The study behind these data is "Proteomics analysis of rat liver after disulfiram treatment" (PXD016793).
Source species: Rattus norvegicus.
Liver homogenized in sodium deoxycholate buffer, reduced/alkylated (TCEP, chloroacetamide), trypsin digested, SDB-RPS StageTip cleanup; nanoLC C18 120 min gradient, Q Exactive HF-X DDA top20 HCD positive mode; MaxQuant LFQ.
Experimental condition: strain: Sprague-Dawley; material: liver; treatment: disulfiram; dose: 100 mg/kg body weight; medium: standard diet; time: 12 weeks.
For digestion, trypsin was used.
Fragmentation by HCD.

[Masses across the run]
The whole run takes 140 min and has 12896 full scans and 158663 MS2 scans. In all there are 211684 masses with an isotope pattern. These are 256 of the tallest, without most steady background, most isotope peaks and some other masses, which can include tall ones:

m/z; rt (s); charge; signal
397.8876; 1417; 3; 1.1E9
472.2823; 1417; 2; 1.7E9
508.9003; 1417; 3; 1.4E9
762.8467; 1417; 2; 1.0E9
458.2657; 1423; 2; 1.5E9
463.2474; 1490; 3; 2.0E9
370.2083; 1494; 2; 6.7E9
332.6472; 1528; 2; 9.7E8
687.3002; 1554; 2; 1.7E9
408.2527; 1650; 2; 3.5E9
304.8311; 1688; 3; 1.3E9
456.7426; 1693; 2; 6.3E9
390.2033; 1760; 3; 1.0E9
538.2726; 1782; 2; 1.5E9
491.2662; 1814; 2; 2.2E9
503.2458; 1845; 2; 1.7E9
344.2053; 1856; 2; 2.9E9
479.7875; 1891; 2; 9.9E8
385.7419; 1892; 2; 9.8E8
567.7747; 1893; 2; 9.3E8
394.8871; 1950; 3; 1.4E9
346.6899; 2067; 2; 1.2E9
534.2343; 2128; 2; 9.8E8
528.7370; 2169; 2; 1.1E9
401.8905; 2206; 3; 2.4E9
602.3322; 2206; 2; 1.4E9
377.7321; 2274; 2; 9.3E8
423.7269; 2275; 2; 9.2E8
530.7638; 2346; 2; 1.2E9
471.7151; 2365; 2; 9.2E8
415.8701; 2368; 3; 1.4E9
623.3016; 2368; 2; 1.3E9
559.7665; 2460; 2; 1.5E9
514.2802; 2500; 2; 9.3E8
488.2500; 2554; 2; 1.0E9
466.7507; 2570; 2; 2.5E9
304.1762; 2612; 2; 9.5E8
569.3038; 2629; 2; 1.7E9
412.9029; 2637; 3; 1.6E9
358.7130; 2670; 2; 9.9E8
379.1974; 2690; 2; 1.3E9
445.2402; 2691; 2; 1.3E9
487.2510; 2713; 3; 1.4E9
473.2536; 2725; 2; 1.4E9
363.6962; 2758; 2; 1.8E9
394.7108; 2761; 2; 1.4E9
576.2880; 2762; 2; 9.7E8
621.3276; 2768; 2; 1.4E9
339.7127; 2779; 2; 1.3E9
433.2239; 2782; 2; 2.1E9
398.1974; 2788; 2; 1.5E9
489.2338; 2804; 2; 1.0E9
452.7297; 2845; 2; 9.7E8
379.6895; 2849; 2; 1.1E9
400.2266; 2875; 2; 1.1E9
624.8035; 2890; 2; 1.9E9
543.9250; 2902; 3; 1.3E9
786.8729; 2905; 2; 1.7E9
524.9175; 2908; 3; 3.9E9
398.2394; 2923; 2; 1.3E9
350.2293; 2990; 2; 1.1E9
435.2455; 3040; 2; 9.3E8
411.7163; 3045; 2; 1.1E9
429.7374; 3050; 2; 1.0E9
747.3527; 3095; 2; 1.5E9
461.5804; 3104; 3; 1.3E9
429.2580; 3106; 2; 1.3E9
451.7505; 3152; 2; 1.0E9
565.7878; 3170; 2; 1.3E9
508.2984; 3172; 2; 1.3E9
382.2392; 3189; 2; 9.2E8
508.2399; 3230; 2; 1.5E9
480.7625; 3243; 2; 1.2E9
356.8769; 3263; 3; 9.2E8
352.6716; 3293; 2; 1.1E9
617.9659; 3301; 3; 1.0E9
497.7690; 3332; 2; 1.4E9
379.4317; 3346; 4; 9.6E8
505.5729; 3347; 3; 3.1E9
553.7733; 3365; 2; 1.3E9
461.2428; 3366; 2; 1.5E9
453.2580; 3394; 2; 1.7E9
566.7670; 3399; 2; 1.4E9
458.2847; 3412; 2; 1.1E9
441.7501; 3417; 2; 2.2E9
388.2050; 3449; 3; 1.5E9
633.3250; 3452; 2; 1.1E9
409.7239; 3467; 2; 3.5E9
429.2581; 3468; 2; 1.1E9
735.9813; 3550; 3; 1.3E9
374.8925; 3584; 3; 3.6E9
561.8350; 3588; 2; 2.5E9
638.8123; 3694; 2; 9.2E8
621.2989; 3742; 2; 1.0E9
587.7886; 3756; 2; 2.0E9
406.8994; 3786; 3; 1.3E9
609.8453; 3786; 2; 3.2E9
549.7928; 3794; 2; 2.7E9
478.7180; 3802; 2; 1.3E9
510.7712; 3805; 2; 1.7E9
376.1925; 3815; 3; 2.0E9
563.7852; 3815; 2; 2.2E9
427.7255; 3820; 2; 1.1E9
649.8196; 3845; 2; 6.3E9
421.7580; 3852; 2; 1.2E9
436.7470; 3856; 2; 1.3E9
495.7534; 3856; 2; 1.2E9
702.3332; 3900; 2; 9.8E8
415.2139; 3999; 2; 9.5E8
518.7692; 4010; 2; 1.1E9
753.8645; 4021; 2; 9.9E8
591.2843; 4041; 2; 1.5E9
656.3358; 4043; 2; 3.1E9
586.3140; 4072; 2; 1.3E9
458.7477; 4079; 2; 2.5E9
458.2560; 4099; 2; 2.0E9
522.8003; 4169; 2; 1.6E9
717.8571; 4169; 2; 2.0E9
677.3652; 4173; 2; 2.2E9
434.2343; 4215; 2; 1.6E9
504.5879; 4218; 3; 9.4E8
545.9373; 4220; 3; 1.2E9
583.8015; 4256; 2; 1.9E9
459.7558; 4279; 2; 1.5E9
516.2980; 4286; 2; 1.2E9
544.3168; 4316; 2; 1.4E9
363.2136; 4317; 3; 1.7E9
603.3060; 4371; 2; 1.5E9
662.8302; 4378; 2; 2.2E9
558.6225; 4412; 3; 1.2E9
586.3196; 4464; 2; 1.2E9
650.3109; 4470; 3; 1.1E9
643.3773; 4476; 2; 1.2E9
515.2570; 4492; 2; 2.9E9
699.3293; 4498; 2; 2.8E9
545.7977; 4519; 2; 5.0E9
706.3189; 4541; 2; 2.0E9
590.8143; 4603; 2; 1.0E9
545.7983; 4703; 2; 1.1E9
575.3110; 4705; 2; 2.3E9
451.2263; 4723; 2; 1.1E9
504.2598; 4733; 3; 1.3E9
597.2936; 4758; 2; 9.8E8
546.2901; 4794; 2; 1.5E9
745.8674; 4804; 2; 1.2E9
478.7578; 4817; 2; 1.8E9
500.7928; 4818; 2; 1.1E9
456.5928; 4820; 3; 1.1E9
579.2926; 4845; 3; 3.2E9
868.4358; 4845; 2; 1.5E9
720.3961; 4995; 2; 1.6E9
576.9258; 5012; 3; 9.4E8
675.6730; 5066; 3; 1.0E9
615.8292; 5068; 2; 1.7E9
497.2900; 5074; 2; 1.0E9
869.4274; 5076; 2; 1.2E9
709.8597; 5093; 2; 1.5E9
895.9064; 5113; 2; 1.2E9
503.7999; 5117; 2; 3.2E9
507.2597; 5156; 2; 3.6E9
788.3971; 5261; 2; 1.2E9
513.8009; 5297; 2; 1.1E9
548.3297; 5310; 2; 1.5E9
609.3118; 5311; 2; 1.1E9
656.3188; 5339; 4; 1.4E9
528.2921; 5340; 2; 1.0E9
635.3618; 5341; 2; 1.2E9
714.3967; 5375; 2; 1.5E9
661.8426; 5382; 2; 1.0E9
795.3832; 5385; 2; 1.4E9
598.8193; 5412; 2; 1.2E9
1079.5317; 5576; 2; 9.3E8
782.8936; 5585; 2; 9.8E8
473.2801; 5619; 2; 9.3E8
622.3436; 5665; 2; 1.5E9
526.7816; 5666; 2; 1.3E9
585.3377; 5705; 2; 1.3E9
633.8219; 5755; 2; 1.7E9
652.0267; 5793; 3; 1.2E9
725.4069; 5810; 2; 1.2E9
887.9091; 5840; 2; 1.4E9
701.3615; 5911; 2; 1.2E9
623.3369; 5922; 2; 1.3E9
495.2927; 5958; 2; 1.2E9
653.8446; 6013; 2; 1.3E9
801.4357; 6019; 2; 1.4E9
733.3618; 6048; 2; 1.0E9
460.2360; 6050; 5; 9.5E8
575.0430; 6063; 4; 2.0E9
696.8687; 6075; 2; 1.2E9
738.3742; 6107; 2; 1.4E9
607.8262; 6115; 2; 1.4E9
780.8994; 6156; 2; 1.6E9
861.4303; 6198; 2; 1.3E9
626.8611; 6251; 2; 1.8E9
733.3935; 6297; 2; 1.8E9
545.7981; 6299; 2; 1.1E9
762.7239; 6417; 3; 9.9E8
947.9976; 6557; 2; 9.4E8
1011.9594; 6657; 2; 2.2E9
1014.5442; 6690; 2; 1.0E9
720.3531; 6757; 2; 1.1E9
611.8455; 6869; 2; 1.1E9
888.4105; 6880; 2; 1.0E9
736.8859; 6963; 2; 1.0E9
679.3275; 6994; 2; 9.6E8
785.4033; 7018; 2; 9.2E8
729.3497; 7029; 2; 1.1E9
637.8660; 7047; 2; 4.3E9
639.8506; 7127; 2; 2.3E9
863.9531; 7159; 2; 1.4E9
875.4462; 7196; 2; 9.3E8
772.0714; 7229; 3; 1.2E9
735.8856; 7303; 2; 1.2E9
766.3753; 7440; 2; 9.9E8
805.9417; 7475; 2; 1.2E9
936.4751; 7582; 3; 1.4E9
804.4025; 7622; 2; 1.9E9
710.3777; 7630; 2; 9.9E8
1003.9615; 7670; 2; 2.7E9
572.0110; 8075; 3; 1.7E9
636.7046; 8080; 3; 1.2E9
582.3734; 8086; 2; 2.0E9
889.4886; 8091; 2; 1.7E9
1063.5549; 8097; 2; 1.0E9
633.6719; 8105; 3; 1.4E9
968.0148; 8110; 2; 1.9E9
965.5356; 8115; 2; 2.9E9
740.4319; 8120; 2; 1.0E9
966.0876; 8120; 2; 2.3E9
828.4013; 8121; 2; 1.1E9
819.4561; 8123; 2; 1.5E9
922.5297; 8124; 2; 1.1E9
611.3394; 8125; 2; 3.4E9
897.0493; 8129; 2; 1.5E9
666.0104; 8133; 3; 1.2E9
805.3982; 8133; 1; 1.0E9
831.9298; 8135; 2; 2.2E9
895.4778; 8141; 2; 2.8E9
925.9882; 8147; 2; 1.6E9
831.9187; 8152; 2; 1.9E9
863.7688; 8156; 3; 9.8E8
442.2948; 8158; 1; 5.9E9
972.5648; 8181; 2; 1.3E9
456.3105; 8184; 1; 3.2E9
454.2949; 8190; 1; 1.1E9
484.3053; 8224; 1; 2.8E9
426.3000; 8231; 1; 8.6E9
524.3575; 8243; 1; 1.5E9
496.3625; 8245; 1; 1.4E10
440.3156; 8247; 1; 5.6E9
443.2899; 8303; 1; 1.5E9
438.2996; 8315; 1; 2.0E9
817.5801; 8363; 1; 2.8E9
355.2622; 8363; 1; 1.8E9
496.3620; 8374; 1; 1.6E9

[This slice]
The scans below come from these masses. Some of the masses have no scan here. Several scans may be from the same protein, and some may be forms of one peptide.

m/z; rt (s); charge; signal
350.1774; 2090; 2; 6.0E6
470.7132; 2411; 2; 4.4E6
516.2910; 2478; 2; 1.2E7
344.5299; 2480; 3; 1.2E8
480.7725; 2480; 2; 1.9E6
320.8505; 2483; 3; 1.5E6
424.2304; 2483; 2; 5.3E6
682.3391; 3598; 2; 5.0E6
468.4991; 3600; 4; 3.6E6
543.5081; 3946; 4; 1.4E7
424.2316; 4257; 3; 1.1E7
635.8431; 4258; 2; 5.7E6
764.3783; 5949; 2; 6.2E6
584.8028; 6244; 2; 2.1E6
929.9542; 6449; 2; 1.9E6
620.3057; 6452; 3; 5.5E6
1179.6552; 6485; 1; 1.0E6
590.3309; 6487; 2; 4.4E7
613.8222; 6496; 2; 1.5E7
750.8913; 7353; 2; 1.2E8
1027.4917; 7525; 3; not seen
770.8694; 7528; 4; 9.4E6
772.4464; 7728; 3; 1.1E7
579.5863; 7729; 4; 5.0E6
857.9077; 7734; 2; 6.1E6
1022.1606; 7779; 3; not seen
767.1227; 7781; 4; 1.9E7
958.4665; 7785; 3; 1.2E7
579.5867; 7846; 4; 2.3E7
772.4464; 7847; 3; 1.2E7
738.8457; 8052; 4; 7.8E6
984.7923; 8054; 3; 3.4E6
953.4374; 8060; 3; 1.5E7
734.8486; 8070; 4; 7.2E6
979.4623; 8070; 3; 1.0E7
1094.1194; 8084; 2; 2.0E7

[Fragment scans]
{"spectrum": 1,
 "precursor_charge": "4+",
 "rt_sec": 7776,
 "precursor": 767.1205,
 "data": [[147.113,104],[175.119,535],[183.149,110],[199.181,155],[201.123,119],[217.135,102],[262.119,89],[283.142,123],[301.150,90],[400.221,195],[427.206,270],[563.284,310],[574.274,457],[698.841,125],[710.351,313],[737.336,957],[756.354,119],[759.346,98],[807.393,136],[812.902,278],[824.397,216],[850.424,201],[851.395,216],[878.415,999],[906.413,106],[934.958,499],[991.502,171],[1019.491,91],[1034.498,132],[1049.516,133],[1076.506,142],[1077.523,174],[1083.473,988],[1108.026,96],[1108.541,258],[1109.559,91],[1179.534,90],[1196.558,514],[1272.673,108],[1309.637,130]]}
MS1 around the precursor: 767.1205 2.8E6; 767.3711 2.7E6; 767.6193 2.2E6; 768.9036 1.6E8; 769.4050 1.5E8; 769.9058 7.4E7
Peptide: KGDVYFNSGDLLMIDRENFIYFHDR at M+1
Assignment confidence: 0.99
Protein: Long-chain fatty acid transport protein 2 (Slc27a2, P97524)
Marked peaks: 878.415 y_13²⁺; 1083.473 b_10; 737.336 y_5; 175.119 y_1; 1196.558 b_11; 934.958 y_14²⁺; 574.274 y_4; 710.351 b_6; 563.284 b_5; 812.902 y_12²⁺; 427.206 y_3; 824.397 b_7; 850.424 y_6; 400.221 b_4; 1077.523 y_17²⁺; 991.502 y_15²⁺; 1034.498 b_18²⁺; 1309.637 b_12; 698.841 y_10²⁺; 283.142 b_3-H2O; 756.354 y_11²⁺; 1108.026 b_19²⁺; 301.150 b_3; 1179.534 b_11-NH3; 262.119 int FN

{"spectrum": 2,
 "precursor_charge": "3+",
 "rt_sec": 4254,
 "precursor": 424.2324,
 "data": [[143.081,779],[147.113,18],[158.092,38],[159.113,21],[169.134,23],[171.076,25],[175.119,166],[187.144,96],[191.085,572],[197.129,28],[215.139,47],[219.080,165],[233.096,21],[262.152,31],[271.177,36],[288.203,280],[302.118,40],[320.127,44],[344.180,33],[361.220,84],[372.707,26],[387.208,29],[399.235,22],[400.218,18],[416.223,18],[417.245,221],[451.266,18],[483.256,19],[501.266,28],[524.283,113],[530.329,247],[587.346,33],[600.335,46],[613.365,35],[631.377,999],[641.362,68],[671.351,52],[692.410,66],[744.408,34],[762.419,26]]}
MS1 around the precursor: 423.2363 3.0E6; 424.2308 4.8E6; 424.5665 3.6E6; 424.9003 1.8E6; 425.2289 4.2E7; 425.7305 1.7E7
Peptide: KEGVSVFYVSR
Assignment confidence: 0.90
Protein: Long-chain fatty acid transport protein 2 (Slc27a2, P97524)
Marked peaks: 175.119 y_1; 524.283 y_4; 361.220 y_3; 671.351 y_5; 600.335 b_6; 158.092 y_1-NH3; 262.152 y_2; 501.266 b_5; 483.256 b_5-H2O

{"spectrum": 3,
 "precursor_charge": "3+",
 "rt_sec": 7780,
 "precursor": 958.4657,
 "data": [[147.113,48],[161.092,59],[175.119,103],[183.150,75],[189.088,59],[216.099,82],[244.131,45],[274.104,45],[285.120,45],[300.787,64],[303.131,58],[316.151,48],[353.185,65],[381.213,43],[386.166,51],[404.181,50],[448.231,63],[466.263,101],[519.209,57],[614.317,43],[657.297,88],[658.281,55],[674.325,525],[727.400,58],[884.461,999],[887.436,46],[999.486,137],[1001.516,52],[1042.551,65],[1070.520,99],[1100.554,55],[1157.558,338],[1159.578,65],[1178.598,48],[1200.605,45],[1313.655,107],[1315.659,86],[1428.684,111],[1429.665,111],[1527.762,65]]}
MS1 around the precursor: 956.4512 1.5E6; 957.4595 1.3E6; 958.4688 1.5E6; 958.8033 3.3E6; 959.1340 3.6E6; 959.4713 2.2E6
Peptide: TSNTN(+0.98)GVDTVLDKVDGVSADPIPESWR
Assignment confidence: 0.65
Runners-up: anything else, probability 0.35
Protein: Long-chain fatty acid transport protein 2 (Slc27a2, P97524), if the peptide is right
Marked peaks: 884.461 y_7; 674.325 y_5; 1157.558 y_10; 999.486 y_8; 1428.684 y_13; 1313.655 y_12; 175.119 y_1; 1070.520 y_9; 657.297 b_7-H2O; 216.099 int NT; 1042.551 y_19²⁺; 1527.762 y_14; 448.231 y_3; 161.092 a_2; 189.088 b_2; 303.131 b_3; 519.209 b_5; 658.281 b_7-NH3; 1100.554 b_22²⁺; 386.166 b_4-H2O; 404.181 b_4; 316.151 int VDT; 244.131 int DK; 274.104 int TN(+0.98)G; 285.120 b_3-H2O

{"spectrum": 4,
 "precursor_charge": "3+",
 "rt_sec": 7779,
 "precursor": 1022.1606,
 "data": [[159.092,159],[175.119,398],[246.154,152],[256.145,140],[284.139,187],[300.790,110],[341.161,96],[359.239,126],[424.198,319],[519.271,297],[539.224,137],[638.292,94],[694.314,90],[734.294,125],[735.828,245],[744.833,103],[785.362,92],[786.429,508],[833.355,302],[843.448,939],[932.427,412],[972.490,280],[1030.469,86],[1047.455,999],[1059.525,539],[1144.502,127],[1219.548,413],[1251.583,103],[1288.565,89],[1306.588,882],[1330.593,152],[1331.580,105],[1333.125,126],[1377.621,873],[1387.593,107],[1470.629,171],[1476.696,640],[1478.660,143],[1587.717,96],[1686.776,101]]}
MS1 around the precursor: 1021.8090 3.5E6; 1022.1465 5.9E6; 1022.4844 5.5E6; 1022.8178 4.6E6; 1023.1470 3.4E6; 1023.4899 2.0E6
Peptide: KGDVYFNSGDLLMIDRENFIYFHDR
Assignment confidence: 0.60
Runners-up: anything else, probability 0.40
Protein: Long-chain fatty acid transport protein 2 (Slc27a2, P97524), if the peptide is right
Marked peaks: 175.119 y_1; 1333.125 y_21²⁺; 1251.583 y_20²⁺

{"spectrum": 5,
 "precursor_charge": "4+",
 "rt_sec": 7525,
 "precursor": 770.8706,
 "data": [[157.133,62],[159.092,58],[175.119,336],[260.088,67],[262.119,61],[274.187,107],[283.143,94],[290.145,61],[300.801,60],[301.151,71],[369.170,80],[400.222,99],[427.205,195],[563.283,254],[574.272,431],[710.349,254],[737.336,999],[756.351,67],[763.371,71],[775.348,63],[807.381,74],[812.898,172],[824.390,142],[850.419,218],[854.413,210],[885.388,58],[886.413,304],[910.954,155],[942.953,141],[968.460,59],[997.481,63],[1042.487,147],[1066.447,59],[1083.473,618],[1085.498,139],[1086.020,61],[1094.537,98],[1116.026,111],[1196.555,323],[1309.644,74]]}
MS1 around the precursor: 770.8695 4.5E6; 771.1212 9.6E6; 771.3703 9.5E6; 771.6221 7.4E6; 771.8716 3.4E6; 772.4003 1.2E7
Peptide: KGDVYFNSGDLLM(+15.99)IDRENFIYFHDR
Assignment confidence: 0.99
Protein: Long-chain fatty acid transport protein 2 (Slc27a2, P97524)
Marked peaks: 737.336 y_5; 1083.473 b_10; 574.272 y_4; 175.119 y_1; 1196.555 b_11; 886.413 y_13²⁺; 563.283 b_5; 710.349 b_6; 850.419 y_6; 854.413 y_13-CH4SO²⁺; 427.205 y_3; 812.898 y_12²⁺; 910.954 y_14-CH4SO²⁺; 1042.487 b_18²⁺; 824.390 b_7; 942.953 y_14²⁺; 1116.026 b_19²⁺; 400.222 b_4; 283.143 b_3-H2O; 369.170 y_5²⁺; 1309.644 b_12; 301.151 b_3; 260.088 int SGD; 756.351 y_11²⁺; 997.481 y_7; 262.119 int FN; 290.145 y_2; 1066.447 b_10-NH3; 968.460 b_9

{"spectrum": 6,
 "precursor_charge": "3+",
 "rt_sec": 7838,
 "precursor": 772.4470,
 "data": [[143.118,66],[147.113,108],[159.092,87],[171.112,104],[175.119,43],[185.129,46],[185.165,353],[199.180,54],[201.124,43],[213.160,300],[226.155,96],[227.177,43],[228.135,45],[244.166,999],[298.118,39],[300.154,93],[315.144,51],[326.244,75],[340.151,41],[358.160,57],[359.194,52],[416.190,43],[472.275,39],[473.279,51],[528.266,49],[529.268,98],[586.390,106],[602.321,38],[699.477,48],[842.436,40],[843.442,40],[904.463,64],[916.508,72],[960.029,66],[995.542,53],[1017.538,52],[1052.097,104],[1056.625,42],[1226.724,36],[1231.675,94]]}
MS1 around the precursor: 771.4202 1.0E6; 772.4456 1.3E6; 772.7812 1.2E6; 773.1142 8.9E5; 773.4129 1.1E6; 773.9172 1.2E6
Peptide: VLLASPELHEAVEEVLPTLKK
Assignment confidence: 0.90
Protein: Long-chain fatty acid transport protein 2 (Slc27a2, P97524)
Marked peaks: 185.165 a_2; 213.160 b_2; 147.113 y_1; 586.390 y_5; 1052.097 y_19²⁺; 300.154 int EAV; 326.244 b_3; 916.508 y_16²⁺; 960.029 y_17²⁺; 358.160 int VEE; 995.542 y_18²⁺; 699.477 y_6; 1056.625 y_9; 340.151 int VEE-H2O; 1226.724 y_11

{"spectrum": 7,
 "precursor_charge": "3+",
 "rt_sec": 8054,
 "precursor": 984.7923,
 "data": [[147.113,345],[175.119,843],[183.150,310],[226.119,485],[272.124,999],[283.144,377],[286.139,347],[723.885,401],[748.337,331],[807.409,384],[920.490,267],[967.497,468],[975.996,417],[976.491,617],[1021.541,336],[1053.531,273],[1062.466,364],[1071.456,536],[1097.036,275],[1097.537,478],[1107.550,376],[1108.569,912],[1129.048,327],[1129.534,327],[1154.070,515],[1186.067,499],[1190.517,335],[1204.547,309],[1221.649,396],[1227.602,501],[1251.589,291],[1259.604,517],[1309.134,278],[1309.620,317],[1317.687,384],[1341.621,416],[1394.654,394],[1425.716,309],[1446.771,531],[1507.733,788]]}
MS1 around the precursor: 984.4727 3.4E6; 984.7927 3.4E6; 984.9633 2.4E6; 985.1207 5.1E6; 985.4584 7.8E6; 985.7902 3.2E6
Peptide: GDVYFNSGDLLM(+15.99)IDRENFIYFHDR
Assignment confidence: 0.60
Runners-up: anything else, probability 0.40
Protein: Long-chain fatty acid transport protein 2 (Slc27a2, P97524), if the peptide is right
Marked peaks: 272.124 b_3; 175.119 y_1; 1259.604 y_20²⁺; 1154.070 y_19-CH4SO²⁺; 1227.602 y_20-CH4SO²⁺; 1186.067 y_19²⁺; 1129.048 y_18²⁺

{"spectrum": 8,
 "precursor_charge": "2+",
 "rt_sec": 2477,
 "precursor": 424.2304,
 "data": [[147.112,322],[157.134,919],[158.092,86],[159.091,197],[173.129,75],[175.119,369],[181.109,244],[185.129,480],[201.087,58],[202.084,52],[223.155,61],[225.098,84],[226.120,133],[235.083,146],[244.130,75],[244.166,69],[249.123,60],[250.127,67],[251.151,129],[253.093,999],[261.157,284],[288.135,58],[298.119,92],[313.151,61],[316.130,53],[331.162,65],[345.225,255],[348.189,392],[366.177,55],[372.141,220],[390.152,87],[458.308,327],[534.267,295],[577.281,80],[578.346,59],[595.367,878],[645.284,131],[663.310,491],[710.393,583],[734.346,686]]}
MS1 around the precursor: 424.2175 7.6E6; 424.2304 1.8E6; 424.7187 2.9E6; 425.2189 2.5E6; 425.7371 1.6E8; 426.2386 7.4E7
Peptide: HDHLGLR
Assignment confidence: 0.99
Protein: Long-chain fatty acid transport protein 2 (Slc27a2, P97524)
Marked peaks: 253.093 b_2; 595.367 y_5; 710.393 y_6; 175.119 y_1; 458.308 y_4; 345.225 y_3; 372.141 b_3-H2O; 235.083 b_2-H2O; 251.151 int HL; 390.152 b_3; 158.092 y_1-NH3; 225.098 a_2; 223.155 int HL-CO; 578.346 y_5-NH3; 366.177 int DHL

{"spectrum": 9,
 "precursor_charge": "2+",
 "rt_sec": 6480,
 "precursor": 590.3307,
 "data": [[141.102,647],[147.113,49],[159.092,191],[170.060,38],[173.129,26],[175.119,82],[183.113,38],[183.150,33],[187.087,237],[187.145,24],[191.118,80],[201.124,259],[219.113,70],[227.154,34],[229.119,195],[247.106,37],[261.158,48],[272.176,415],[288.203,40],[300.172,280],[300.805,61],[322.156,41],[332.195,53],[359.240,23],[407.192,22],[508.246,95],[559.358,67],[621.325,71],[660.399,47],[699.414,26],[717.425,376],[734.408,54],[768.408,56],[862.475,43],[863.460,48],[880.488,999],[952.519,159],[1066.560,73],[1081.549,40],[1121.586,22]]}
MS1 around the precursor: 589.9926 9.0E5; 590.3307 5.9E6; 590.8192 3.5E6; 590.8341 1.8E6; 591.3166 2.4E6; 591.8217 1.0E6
Peptide: LWYGTSLALR
Assignment confidence: 0.99
Protein: Long-chain fatty acid transport protein 2 (Slc27a2, P97524)
Marked peaks: 880.488 y_8; 272.176 a_2; 717.425 y_7; 300.172 b_2; 201.124 int SL; 159.092 immonium W; 175.119 y_1; 1066.560 y_9; 559.358 y_5; 863.460 y_8-NH3; 660.399 y_6; 862.475 y_8-H2O; 288.203 y_2; 183.113 int SL-H2O; 699.414 y_7-H2O; 173.129 int SL-CO; 359.240 y_3
Further peaks fit a co-eluting peptide: VEAFLITMEK (2+, m/z 590.82): 147.113 y_1; 229.119 b_2; 508.246 y_4; 621.325 y_5; 734.408 y_6; 952.519 y_8

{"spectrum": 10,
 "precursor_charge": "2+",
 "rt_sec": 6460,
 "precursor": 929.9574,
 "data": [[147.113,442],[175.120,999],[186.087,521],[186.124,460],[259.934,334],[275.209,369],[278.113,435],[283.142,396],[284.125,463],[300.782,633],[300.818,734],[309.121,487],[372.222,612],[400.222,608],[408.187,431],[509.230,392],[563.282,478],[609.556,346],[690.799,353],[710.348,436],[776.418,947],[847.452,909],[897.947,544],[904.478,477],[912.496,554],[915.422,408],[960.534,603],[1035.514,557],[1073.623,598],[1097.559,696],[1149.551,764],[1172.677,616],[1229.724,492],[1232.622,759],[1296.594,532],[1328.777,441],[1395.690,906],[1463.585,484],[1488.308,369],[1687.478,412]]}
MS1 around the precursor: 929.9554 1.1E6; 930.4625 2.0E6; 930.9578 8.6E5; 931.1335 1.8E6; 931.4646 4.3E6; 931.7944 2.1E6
Relative to scan 5, the neutral mass is about 1221.55 Da lighter. The peaks in common include scan 5's b_4, b_5, b_6 and y_1.
Peptide: KGDVYFNSGDLLM(+15.99)IDR
Assignment confidence: 0.90
Protein: Long-chain fatty acid transport protein 2 (Slc27a2, P97524)
Marked peaks: 175.120 y_1; 1395.690 y_12-CH4SO; 1149.551 y_10; 1232.622 y_11-CH4SO; 372.222 a_4; 400.222 b_4; 1035.514 y_9; 563.282 b_5; 284.125 b_3-NH3; 186.124 b_2; 710.348 b_6; 283.142 b_3-H2O

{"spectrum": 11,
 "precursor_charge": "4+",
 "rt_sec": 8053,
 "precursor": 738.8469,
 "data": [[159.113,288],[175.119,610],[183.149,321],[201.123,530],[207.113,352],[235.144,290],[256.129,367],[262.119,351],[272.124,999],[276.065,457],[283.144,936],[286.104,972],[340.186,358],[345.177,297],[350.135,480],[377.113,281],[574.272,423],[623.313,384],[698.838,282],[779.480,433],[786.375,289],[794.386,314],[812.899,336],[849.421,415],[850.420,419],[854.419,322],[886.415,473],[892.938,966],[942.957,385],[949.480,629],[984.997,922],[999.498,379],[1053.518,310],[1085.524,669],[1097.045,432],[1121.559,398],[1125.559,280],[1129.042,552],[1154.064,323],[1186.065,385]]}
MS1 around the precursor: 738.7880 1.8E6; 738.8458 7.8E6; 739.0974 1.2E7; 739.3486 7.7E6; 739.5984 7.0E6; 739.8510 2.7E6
Against scan 5, this peptide measures about 128.09 Da lighter. The peaks in common include that scan's y_1, y_4, y_6, y_12²⁺, y_13²⁺ and y_14²⁺. Shifted by that mass: that scan's b_4 to 272.124 (b_3 here).
Peptide: GDVYFNSGDLLM(+15.99)IDRENFIYFHDR
Assignment confidence: 0.99
Protein: Long-chain fatty acid transport protein 2 (Slc27a2, P97524)
Marked peaks: 272.124 b_3; 1085.524 y_17²⁺; 175.119 y_1; 1129.042 y_18²⁺; 886.415 y_13²⁺; 1097.045 y_18-CH4SO²⁺; 574.272 y_4; 850.420 y_6; 942.957 y_14²⁺; 1186.065 y_19²⁺; 999.498 y_15²⁺; 812.899 y_12²⁺; 1154.064 y_19-CH4SO²⁺; 854.419 y_13-CH4SO²⁺; 1053.518 y_17-CH4SO²⁺; 698.838 y_10²⁺

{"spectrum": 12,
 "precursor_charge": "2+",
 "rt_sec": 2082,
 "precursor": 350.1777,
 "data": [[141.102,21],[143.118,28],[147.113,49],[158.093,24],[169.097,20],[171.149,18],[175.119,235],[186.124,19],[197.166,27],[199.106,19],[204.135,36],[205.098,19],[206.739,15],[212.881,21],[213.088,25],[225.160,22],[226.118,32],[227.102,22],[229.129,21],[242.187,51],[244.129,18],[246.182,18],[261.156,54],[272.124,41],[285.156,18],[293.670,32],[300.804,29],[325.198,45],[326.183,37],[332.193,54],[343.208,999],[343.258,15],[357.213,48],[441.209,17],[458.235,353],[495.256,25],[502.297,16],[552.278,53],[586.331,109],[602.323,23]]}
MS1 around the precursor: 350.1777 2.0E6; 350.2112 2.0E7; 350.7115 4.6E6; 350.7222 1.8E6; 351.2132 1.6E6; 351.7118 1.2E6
Peptide: FGYAGGK
Assignment confidence: 0.90
Protein: Long-chain fatty acid transport protein 2 (Slc27a2, P97524)
Marked peaks: 332.193 y_4; 261.156 y_3; 552.278 y_6; 147.113 y_1; 204.135 y_2; 495.256 y_5; 186.124 y_2-H2O; 205.098 b_2; 244.129 y_3-NH3

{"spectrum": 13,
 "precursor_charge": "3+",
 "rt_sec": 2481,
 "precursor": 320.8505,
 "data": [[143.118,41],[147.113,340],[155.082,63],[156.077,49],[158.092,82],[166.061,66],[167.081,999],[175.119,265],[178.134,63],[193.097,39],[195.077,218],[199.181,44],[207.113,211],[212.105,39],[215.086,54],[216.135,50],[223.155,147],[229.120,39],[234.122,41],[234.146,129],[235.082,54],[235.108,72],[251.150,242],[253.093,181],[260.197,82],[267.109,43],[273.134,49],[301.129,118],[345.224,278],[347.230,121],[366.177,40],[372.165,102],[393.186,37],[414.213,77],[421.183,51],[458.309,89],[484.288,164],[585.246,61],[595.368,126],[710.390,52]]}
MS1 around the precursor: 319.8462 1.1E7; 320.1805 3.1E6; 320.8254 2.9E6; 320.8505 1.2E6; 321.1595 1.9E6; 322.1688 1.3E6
Compared with scan 8, the neutral mass is about 113.08 Da heavier. The two peak together, so the shorter may have broken off the longer in the ion source. Shared peaks include scan 8's y_1, y_3, y_4, y_5 and y_6. Shifted by that mass: scan 8's b_2 to 366.177 (b_3 here).
Peptide: LHDHLGLR
Assignment confidence: 0.99
Protein: Long-chain fatty acid transport protein 2 (Slc27a2, P97524)
Marked peaks: 345.224 y_3; 175.119 y_1; 251.150 b_2; 223.155 a_2; 595.368 y_5; 458.309 y_4; 158.092 y_1-NH3; 710.390 y_6; 366.177 b_3

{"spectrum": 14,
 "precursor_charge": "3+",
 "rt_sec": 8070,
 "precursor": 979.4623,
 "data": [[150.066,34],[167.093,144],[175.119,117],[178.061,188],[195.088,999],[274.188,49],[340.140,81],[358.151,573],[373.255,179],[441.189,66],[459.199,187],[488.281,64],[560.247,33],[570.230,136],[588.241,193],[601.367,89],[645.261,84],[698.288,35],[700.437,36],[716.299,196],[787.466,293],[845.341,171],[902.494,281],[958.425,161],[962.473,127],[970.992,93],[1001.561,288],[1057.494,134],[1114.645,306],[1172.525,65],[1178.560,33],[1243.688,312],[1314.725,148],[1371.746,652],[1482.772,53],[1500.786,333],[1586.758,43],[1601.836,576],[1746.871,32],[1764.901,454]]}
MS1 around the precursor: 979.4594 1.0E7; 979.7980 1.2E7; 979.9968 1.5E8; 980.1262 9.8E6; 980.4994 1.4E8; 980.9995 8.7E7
Peptide: GDVYFNSGDLLMIDRENFIYFHDR
Assignment confidence: 0.60
Runners-up: anything else, probability 0.40
Protein: Long-chain fatty acid transport protein 2 (Slc27a2, P97524), if the peptide is right
Marked peaks: 175.119 y_1

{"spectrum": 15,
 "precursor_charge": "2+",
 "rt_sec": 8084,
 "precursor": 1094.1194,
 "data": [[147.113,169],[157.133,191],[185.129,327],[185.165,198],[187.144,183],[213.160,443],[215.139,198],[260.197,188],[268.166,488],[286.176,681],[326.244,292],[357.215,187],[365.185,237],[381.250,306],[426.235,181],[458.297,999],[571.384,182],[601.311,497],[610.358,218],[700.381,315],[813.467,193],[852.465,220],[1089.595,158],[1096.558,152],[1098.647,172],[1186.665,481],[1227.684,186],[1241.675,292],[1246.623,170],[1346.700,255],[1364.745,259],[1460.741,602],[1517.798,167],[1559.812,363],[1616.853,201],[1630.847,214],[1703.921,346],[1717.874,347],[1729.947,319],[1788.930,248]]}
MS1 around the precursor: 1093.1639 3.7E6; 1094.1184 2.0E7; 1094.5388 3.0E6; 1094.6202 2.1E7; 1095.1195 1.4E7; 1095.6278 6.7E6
Relative to scan 6, this peptide measures about 128.09 Da lighter. Recurring here: that scan's b_2, b_3 and y_1. Moved by the same mass, divided by the ion's charge: that scan's y_5 to 458.297 (y_4 here), y_6 to 571.384 (y_5 here), y_11 to 1098.647 (y_10 here), y_16²⁺ to 852.465 (y_15²⁺ here).
Peptide: VLLASPELHEAVEEVLPTLK
Assignment confidence: 0.99
Protein: Long-chain fatty acid transport protein 2 (Slc27a2, P97524)
Marked peaks: 458.297 y_4; 213.160 b_2; 1703.921 y_15; 185.129 int LA; 1729.947 b_16; 326.244 b_3; 1364.745 y_12; 852.465 y_15²⁺; 1616.853 b_15; 185.165 a_2; 215.139 int TL; 157.133 int LA-CO; 260.197 y_2; 1227.684 y_11; 187.144 int TL-CO; 571.384 y_5; 1098.647 y_10; 147.113 y_1; 1517.798 b_14; 1089.595 b_10

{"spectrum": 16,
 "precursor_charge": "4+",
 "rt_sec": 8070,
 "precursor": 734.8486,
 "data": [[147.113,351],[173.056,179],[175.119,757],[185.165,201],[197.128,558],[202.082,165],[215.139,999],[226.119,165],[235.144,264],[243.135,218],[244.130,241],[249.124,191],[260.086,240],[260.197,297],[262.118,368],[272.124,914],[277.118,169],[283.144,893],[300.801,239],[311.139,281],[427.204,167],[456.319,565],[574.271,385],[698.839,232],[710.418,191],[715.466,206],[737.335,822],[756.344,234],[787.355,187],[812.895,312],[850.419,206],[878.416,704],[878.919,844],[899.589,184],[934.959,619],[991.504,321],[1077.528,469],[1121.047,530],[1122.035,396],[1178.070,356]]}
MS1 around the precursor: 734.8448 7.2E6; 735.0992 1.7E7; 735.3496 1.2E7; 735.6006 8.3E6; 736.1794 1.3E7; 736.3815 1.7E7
Compared with scan 11, the neutral mass is about 15.99 Da lighter. Shared peaks include scan 11's b_3, y_1, y_4, y_6, y_10²⁺ and y_12²⁺. Moved by the same mass, divided by the ion's charge: scan 11's y_13²⁺ to 878.416, y_14²⁺ to 934.959, y_15²⁺ to 991.504, y_17²⁺ to 1077.528, y_18²⁺ to 1121.047.
Peptide: GDVYFNSGDLLMIDRENFIYFHDR
Assignment confidence: 0.99
Protein: Long-chain fatty acid transport protein 2 (Slc27a2, P97524)
Marked peaks: 272.124 b_3; 283.144 int YF-CO; 878.919 y_13²⁺ iso1; 737.335 y_5; 175.119 y_1; 878.416 y_13²⁺; 934.959 y_14²⁺; 1121.047 y_18²⁺; 1077.528 y_17²⁺; 574.271 y_4; 262.118 int FN; 1178.070 y_19²⁺; 991.504 y_15²⁺; 812.895 y_12²⁺; 311.139 int YF; 244.130 a_3; 260.086 int SGD; 756.344 y_11²⁺; 698.839 y_10²⁺; 850.419 y_6; 173.056 b_2; 427.204 y_3; 202.082 int NS

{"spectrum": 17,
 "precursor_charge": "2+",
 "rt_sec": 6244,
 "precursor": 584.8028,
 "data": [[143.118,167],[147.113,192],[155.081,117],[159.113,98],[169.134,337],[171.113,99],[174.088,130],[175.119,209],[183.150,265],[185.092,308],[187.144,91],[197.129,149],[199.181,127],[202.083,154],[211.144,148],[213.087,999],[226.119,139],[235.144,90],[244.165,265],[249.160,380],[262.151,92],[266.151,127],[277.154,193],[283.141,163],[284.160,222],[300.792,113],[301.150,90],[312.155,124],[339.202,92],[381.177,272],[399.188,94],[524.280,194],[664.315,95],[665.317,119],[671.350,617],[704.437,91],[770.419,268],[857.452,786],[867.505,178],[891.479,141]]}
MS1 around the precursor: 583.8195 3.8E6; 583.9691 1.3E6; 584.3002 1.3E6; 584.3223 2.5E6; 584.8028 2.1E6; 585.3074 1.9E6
Against scan 2, the neutral mass is about 102.08 Da lighter. Recurring here: scan 2's y_1, y_2, y_4 and y_5. Moved by the same mass: scan 2's b_5 to 399.188 (b_4 here).
Peptide: (+26.02)-EGVSVFYVSR
Assignment confidence: 0.90
Protein: Long-chain fatty acid transport protein 2 (Slc27a2, P97524)
Marked peaks: 213.087 b_2; 857.452 y_7; 671.350 y_5; 185.092 a_2; 381.177 b_4-H2O; 770.419 y_6; 284.160 a_3; 175.119 y_1; 524.280 y_4; 312.155 b_3; 399.188 b_4; 262.151 y_2

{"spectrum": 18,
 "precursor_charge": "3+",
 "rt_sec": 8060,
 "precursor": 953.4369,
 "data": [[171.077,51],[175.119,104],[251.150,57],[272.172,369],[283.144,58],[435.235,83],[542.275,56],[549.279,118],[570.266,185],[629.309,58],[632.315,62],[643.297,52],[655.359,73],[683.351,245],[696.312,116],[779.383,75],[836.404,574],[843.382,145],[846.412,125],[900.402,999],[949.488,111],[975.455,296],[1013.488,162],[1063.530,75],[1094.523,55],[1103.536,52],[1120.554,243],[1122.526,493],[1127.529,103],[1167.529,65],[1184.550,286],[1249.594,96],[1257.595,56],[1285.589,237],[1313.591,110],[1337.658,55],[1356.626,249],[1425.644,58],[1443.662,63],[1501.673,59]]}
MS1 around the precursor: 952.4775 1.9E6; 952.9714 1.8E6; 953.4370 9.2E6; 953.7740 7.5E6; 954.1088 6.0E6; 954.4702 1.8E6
Peptide: FGDIHIYEFYASTEGNIGFM(+15.99)NYPR at M+1
Assignment confidence: 0.99
Protein: Long-chain fatty acid transport protein 2 (Slc27a2, P97524)
Marked peaks: 900.402 y_7; 836.404 y_7-CH4SO; 1122.526 b_9; 272.172 y_2; 975.455 b_8; 1184.550 y_10; 1356.626 b_11; 683.351 b_6; 1120.554 y_10-CH4SO; 1285.589 b_10; 570.266 b_5; 1013.488 y_8; 843.382 y_6; 846.412 b_7; 549.279 y_4; 696.312 y_5; 949.488 y_8-CH4SO; 1313.591 y_11; 175.119 y_1; 1127.529 y_9; 1249.594 y_11-CH4SO; 435.235 y_3; 779.383 y_6-CH4SO; 1063.530 y_9-CH4SO; 655.359 a_6; 1167.529 y_10-NH3; 1443.662 b_12; 632.315 y_5-CH4SO; 1501.673 y_13; 1425.644 b_12-H2O; 251.150 int IH; 1257.595 a_10; 542.275 a_5; 1094.523 a_9; 643.297 b_10²⁺

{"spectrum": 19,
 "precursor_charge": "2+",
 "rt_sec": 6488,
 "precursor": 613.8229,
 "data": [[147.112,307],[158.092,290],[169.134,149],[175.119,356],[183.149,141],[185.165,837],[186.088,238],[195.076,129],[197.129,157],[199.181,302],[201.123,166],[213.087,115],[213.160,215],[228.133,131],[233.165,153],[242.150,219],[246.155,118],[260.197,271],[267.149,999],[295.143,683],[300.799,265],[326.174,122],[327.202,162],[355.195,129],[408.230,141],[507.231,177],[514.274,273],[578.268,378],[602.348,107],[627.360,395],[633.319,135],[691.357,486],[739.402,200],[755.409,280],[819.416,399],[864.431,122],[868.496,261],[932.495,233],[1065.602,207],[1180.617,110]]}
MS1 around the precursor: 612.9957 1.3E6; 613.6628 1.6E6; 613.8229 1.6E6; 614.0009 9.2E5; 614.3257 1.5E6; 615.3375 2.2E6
Peptide: FFLQLANM(+15.99)AR
Assignment confidence: 0.99
Protein: Long-chain fatty acid transport protein 2 (Slc27a2, P97524)
Marked peaks: 267.149 a_2; 295.143 b_2; 691.357 y_6; 819.416 y_7; 578.268 y_5; 175.119 y_1; 158.092 y_1-NH3; 755.409 y_7-CH4SO; 514.274 y_5-CH4SO; 868.496 y_8-CH4SO; 186.088 int AN; 932.495 y_8; 242.150 int LQ; 507.231 y_4; 408.230 b_3; 246.155 y_2

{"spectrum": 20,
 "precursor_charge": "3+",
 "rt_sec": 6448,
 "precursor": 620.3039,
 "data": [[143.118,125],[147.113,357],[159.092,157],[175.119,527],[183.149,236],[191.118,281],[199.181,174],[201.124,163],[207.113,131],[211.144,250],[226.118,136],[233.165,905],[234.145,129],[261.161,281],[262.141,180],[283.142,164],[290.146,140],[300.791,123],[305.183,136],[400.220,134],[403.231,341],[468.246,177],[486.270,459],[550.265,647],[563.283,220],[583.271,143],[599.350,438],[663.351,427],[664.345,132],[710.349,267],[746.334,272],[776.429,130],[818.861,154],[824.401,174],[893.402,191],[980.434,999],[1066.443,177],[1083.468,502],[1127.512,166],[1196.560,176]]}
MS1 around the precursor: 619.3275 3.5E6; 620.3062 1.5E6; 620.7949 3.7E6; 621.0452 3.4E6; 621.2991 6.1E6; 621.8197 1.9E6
Same neutral mass as scan 10, in a different charge state and at about the same time. Shared peaks include that scan's b_4, b_5, b_6 and y_1.
Peptide: KGDVYFNSGDLLM(+15.99)IDR
Assignment confidence: 0.99
Protein: Long-chain fatty acid transport protein 2 (Slc27a2, P97524)
Marked peaks: 550.265 y_4; 175.119 y_1; 1083.468 b_10; 486.270 y_4-CH4SO; 599.350 y_5-CH4SO; 663.351 y_5; 403.231 y_3; 710.349 b_6; 563.283 b_5; 1066.443 b_10-NH3; 1196.560 b_11; 824.401 b_7; 283.142 b_3-H2O; 290.146 y_2; 400.220 b_4; 776.429 y_6

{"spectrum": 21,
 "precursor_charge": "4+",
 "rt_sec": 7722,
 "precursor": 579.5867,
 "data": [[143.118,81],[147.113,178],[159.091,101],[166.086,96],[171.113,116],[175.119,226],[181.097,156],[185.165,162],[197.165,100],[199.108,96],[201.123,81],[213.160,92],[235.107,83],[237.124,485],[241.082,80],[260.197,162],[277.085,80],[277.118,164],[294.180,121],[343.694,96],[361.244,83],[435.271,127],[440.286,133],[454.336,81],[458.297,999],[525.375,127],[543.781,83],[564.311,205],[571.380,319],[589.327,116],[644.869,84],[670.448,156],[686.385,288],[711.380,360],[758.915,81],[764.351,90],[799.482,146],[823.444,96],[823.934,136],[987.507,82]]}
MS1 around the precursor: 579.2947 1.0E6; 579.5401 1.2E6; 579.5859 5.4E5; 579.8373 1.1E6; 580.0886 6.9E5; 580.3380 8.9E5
Compared with scan 15, the neutral mass is about 128.09 Da heavier. Recurring here: that scan's y_1, y_2, y_4 and y_5. Moved by the same mass: scan 15's b_3 to 454.336 (b_4 here).
Peptide: KVLLASPELHEAVEEVLPTLK
Assignment confidence: 0.99
Protein: Long-chain fatty acid transport protein 2 (Slc27a2, P97524)
Marked peaks: 458.297 y_4; 571.380 y_5; 147.113 y_1; 260.197 y_2; 185.165 int VL-CO; 670.448 y_6; 181.097 int PT-H2O; 440.286 y_4-H2O; 525.375 b_5; 171.113 int AV; 199.108 int PT; 823.444 b_15²⁺; 213.160 int VL; 644.869 b_12²⁺; 361.244 y_3; 758.915 b_14²⁺; 454.336 b_4; 143.118 int AV-CO

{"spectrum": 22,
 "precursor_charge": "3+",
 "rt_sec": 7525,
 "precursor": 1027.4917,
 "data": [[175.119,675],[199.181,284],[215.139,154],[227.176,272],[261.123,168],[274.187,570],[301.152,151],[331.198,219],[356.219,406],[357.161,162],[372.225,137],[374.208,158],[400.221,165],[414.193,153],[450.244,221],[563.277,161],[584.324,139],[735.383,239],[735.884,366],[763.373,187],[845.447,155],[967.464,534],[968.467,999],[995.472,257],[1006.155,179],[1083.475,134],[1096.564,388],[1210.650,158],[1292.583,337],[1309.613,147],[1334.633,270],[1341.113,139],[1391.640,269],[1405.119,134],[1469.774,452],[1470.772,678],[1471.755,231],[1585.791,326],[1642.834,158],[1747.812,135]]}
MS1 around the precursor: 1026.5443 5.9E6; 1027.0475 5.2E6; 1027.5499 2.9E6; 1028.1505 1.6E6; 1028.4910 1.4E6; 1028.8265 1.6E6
The same neutral mass as scan 5, in a different charge state and at about the same time. Recurring here: scan 5's b_3, b_4, b_5, b_10 and y_1.
Peptide: KGDVYFNSGDLLM(+15.99)IDRENFIYFHDR
Assignment confidence: 0.60
Runners-up: anything else, probability 0.40
Protein: Long-chain fatty acid transport protein 2 (Slc27a2, P97524), if the peptide is right
Marked peaks: 175.119 y_1; 1006.155 prec-CH4SO³⁺; 400.221 b_4; 563.277 b_5; 301.152 b_3; 1341.113 y_21²⁺; 372.225 a_4; 1083.475 b_10

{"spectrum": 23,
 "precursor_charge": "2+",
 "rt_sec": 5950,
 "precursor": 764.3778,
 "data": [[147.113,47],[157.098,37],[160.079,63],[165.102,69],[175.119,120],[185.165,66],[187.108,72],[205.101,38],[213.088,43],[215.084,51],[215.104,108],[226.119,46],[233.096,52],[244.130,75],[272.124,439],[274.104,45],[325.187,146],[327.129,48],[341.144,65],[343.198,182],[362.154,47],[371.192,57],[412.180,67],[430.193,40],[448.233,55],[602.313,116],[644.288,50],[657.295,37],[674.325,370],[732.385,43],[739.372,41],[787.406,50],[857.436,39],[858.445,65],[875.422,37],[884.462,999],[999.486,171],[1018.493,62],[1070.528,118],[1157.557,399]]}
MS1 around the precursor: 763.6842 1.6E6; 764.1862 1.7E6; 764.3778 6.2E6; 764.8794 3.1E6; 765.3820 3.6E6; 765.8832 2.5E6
Peptide: VDGVSADPIPESWR
Assignment confidence: 0.99
Protein: Long-chain fatty acid transport protein 2 (Slc27a2, P97524)
Marked peaks: 884.462 y_7; 272.124 b_3; 1157.557 y_10; 674.325 y_5; 343.198 a_4; 999.486 y_8; 175.119 y_1; 1070.528 y_9; 215.104 b_2; 244.130 a_3; 187.108 a_2; 371.192 b_4; 448.233 y_3; 644.288 b_7; 787.406 y_6; 274.104 int SAD; 213.088 int DP; 657.295 y_5-NH3; 157.098 int GV

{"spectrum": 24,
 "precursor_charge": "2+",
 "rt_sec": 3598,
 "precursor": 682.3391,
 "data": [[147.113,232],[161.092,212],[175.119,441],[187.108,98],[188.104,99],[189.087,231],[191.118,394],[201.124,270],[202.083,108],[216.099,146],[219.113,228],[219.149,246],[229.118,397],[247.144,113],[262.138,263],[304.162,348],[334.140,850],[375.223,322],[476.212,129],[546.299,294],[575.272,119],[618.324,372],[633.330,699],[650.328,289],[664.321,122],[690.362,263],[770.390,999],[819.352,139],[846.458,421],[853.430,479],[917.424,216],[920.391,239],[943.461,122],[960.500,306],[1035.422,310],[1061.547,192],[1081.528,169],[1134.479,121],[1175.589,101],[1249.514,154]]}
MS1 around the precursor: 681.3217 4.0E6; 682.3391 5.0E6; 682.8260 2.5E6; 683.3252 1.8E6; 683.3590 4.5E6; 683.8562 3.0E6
Peptide: TSNTNGVDTVLDK
Assignment confidence: 0.99
Protein: Long-chain fatty acid transport protein 2 (Slc27a2, P97524)
Marked peaks: 846.458 y_8; 375.223 y_3; 960.500 y_9; 262.138 y_2; 690.362 y_6; 147.113 y_1; 189.087 b_2; 161.092 a_2; 1061.547 y_10; 1175.589 y_11
Further peaks fit a co-eluting peptide: AFDLM(+15.99)HSGNSIR (2+, m/z 682.32): 175.119 y_1; 219.113 b_2; 334.140 b_3; 546.299 y_5; 633.330 y_6; 770.390 y_7; 917.424 y_8

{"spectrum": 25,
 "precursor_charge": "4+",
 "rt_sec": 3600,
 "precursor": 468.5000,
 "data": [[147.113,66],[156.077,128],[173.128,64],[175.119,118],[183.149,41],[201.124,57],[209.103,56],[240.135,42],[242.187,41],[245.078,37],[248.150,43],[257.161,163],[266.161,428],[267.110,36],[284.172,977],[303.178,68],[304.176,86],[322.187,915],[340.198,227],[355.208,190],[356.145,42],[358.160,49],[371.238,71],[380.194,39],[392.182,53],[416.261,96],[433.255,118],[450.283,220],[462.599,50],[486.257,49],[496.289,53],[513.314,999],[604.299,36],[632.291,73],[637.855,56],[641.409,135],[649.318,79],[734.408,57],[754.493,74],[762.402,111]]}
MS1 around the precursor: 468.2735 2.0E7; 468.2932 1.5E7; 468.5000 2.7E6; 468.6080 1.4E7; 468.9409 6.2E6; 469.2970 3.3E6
Peptide: none found

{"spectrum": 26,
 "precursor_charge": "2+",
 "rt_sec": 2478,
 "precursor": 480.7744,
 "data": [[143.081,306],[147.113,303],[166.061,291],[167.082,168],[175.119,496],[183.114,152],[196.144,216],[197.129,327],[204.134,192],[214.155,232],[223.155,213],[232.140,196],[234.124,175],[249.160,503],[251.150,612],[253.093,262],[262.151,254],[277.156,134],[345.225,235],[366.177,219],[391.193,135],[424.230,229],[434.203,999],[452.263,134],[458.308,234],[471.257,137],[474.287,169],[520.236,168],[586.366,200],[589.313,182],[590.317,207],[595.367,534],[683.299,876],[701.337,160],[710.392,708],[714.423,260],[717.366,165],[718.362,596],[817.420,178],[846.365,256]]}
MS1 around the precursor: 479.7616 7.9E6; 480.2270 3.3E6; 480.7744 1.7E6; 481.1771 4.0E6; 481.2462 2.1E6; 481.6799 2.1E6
Same neutral mass as scan 13, in a different charge state and at about the same time. Shared peaks include scan 13's b_2, b_3, y_1, y_3, y_4, y_5 and y_6.
Peptide: LHDHLGLR
Assignment confidence: 0.99
Protein: Long-chain fatty acid transport protein 2 (Slc27a2, P97524)
Marked peaks: 710.392 y_6; 251.150 b_2; 595.367 y_5; 175.119 y_1; 345.225 y_3; 458.308 y_4; 424.230 y_7²⁺; 366.177 b_3; 223.155 a_2

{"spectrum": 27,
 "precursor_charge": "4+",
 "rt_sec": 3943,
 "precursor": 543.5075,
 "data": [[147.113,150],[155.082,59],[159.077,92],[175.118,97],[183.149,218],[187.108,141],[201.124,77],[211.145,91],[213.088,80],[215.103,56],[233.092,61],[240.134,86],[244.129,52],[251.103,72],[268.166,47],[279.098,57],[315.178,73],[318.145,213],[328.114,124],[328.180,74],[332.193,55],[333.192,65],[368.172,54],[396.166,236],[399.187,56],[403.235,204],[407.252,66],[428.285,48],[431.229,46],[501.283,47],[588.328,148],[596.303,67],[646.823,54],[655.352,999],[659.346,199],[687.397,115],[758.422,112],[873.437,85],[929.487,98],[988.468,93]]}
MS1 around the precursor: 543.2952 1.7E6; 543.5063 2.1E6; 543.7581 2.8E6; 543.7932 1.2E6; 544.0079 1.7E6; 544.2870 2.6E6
Peptide: YDVEKDEPVRDANGYC(+57.02)IK
Assignment confidence: 0.60
Runners-up: anything else, probability 0.40
Protein: Long-chain fatty acid transport protein 2 (Slc27a2, P97524), if the peptide is right
Marked peaks: 147.113 y_1; 251.103 a_2; 279.098 b_2; 646.823 y_11²⁺

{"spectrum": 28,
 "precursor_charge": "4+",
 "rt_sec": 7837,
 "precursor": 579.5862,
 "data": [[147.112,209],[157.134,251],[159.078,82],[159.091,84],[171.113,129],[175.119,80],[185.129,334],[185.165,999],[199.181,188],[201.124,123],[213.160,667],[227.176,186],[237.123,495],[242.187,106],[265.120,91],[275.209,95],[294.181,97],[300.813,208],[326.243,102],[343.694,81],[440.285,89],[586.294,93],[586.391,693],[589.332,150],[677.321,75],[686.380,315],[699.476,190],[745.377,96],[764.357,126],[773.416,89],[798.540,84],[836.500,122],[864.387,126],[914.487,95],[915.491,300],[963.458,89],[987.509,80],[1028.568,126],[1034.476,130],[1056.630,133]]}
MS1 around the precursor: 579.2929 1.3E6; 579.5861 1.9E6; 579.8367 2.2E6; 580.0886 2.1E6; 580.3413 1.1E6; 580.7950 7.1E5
Same neutral mass as scan 6, in a different charge state and at about the same time. The peaks in common include scan 6's b_2, b_3, y_1, y_5, y_6 and y_9.
Peptide: VLLASPELHEAVEEVLPTLKK
Assignment confidence: 0.90
Protein: Long-chain fatty acid transport protein 2 (Slc27a2, P97524)
Marked peaks: 185.165 a_2; 586.391 y_5; 213.160 b_2; 185.129 int LA; 157.134 int LA-CO; 147.112 y_1; 699.476 y_6; 199.181 int LL-CO; 227.176 int LL; 1056.630 y_9; 171.113 int AV; 242.187 int LK; 326.243 b_3; 275.209 y_2; 440.285 int PTLK; 798.540 y_7; 159.078 int AS; 677.321 int PELHEA

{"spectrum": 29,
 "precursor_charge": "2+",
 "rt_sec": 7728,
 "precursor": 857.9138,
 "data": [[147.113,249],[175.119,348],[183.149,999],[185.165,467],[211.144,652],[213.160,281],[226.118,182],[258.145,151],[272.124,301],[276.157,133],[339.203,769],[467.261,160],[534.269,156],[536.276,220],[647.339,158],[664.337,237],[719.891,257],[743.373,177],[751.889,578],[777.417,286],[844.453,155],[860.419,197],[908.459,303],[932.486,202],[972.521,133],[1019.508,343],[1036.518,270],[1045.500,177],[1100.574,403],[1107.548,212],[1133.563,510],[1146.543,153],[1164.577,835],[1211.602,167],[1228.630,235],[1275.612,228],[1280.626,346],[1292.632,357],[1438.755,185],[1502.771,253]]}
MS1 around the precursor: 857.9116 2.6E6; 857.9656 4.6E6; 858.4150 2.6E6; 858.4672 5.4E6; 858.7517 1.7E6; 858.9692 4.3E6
Peptide: GDVYFNSGDLLMIDR
Assignment confidence: 0.99
Protein: Long-chain fatty acid transport protein 2 (Slc27a2, P97524)
Marked peaks: 1133.563 y_10; 175.119 y_1; 1280.626 y_11; 1019.508 y_9; 272.124 b_3; 932.486 y_8; 534.269 y_4
Further peaks fit a co-eluting peptide: IVPLQGAQMLQM(+15.99)LEK (2+, m/z 857.97): 147.113 y_1; 213.160 b_2; 276.157 y_2; 536.276 y_4; 664.337 y_5; 777.417 y_6; 908.459 y_7; 1036.518 y_8; 1107.548 y_9; 1164.577 y_10; 1292.632 y_11; 1502.771 y_13

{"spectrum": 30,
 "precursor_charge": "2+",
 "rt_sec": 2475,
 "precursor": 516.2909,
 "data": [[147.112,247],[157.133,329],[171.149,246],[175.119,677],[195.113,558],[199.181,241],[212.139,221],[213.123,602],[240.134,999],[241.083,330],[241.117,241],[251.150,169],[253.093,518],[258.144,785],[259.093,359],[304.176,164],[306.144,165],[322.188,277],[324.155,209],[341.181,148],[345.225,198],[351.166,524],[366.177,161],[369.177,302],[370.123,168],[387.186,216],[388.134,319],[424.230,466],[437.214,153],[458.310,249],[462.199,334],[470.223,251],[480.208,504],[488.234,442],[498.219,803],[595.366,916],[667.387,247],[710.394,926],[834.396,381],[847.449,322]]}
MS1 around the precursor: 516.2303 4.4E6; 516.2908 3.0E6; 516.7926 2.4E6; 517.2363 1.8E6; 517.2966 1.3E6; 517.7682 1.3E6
Against scan 26, the neutral mass is about 71.03 Da heavier. The two peak together, so the shorter may have broken off the longer in the ion source. Shared peaks include that scan's y_1, y_3, y_4, y_5, y_6 and y_7²⁺. Shifted by that mass: scan 26's b_2 to 322.188 (b_3 here), b_3 to 437.214 (b_4 here).
Peptide: ALHDHLGLR
Assignment confidence: 0.99
Protein: Long-chain fatty acid transport protein 2 (Slc27a2, P97524)
Marked peaks: 710.394 y_6; 595.366 y_5; 175.119 y_1; 424.230 y_7²⁺; 157.133 a_2; 847.449 y_7; 322.188 b_3; 458.310 y_4; 345.225 y_3; 304.176 b_3-H2O; 366.177 int LHD; 437.214 b_4

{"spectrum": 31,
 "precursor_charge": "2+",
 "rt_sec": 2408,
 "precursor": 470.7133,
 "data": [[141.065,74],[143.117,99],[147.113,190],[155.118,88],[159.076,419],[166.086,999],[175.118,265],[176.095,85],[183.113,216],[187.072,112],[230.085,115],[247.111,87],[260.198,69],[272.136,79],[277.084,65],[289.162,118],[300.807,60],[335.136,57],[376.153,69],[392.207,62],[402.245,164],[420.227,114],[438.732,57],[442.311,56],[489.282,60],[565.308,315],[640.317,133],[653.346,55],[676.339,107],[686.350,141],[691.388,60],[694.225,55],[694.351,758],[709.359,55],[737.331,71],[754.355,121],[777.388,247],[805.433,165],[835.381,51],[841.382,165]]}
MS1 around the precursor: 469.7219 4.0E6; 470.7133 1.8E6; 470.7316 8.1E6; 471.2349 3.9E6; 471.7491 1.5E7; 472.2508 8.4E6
Peptide: DANGYC(+57.02)IK
Assignment confidence: 0.99
Protein: Long-chain fatty acid transport protein 2 (Slc27a2, P97524)
Marked peaks: 159.076 a_2; 147.113 y_1; 640.317 y_5; 754.355 y_6; 420.227 y_3; 187.072 b_2; 737.331 y_6-NH3; 260.198 y_2

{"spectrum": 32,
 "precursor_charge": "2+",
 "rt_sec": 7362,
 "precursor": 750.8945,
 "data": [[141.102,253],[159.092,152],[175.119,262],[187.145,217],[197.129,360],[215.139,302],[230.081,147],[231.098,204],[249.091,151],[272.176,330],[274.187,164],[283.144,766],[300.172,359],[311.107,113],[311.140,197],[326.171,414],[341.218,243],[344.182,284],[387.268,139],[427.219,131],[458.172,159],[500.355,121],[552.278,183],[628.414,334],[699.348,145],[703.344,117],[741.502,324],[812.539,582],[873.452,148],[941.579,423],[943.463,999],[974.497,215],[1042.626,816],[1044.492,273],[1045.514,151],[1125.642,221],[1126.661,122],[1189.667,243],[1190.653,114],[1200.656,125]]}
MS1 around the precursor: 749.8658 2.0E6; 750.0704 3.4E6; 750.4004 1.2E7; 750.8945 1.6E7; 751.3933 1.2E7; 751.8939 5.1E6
Peptide: ITELTPFFGYAGGK
Assignment confidence: 0.90
Protein: Long-chain fatty acid transport protein 2 (Slc27a2, P97524)
Marked peaks: 943.463 y_9; 326.171 b_3-H2O; 197.129 b_2-H2O; 215.139 b_2; 344.182 b_3; 187.145 a_2; 552.278 y_6; 699.348 y_7

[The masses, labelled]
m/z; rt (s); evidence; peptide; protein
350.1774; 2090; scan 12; FGYAGGK; Slc27a2
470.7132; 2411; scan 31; DANGYC(+57.02)IK; Slc27a2
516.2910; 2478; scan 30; ALHDHLGLR; Slc27a2
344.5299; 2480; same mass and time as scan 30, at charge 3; ALHDHLGLR; Slc27a2
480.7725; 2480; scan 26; LHDHLGLR; Slc27a2
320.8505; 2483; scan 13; LHDHLGLR; Slc27a2
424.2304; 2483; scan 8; HDHLGLR; Slc27a2
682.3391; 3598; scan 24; TSNTNGVDTVLDK; Slc27a2
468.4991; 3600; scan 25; unlabelled; -
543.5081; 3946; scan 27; YDVEKDEPVRDANGYC(+57.02)IK (uncertain); Slc27a2, if the peptide is right
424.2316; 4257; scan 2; KEGVSVFYVSR; Slc27a2
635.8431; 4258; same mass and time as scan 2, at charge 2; KEGVSVFYVSR; Slc27a2
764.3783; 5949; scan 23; VDGVSADPIPESWR; Slc27a2
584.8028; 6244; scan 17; (+26.02)-EGVSVFYVSR; Slc27a2
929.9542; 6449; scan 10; KGDVYFNSGDLLM(+15.99)IDR; Slc27a2
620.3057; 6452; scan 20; KGDVYFNSGDLLM(+15.99)IDR; Slc27a2
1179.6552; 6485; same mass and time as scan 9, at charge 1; LWYGTSLALR; Slc27a2
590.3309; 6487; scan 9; LWYGTSLALR; Slc27a2
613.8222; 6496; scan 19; FFLQLANM(+15.99)AR; Slc27a2
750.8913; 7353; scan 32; ITELTPFFGYAGGK; Slc27a2
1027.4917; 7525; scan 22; KGDVYFNSGDLLM(+15.99)IDRENFIYFHDR (uncertain); Slc27a2, if the peptide is right
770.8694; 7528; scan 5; KGDVYFNSGDLLM(+15.99)IDRENFIYFHDR; Slc27a2
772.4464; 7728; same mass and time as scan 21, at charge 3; KVLLASPELHEAVEEVLPTLK; Slc27a2
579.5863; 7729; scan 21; KVLLASPELHEAVEEVLPTLK; Slc27a2
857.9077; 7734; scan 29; GDVYFNSGDLLMIDR; Slc27a2
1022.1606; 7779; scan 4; KGDVYFNSGDLLMIDRENFIYFHDR (uncertain); Slc27a2, if the peptide is right
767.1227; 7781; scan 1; KGDVYFNSGDLLMIDRENFIYFHDR at M+1; Slc27a2
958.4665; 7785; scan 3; TSNTN(+0.98)GVDTVLDKVDGVSADPIPESWR (uncertain); Slc27a2, if the peptide is right
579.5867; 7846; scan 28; VLLASPELHEAVEEVLPTLKK; Slc27a2
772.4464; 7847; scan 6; VLLASPELHEAVEEVLPTLKK; Slc27a2
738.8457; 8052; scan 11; GDVYFNSGDLLM(+15.99)IDRENFIYFHDR; Slc27a2
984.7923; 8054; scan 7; GDVYFNSGDLLM(+15.99)IDRENFIYFHDR (uncertain); Slc27a2, if the peptide is right
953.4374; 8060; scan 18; FGDIHIYEFYASTEGNIGFM(+15.99)NYPR at M+1; Slc27a2
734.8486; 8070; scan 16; GDVYFNSGDLLMIDRENFIYFHDR; Slc27a2
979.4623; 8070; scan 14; GDVYFNSGDLLMIDRENFIYFHDR (uncertain); Slc27a2, if the peptide is right
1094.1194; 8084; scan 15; VLLASPELHEAVEEVLPTLK; Slc27a2

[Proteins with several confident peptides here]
- Scans 1, 2, 5, 6, 8, 9, 10, 11, 12, 13, 15, 16, 17, 18, 19, 20, 21, 23, 24, 26, 28, 29, 30, 31 and 32: 20 peptides of Long-chain fatty acid transport protein 2 (Slc27a2, P97524). These scans cover residues 32-41, 94-102, 153-211, 242-251, 353-376, 409-416, 429-442 and 456-480 of its 620 residues. Scans 3, 4, 7, 14, 22 and 27 may belong here too.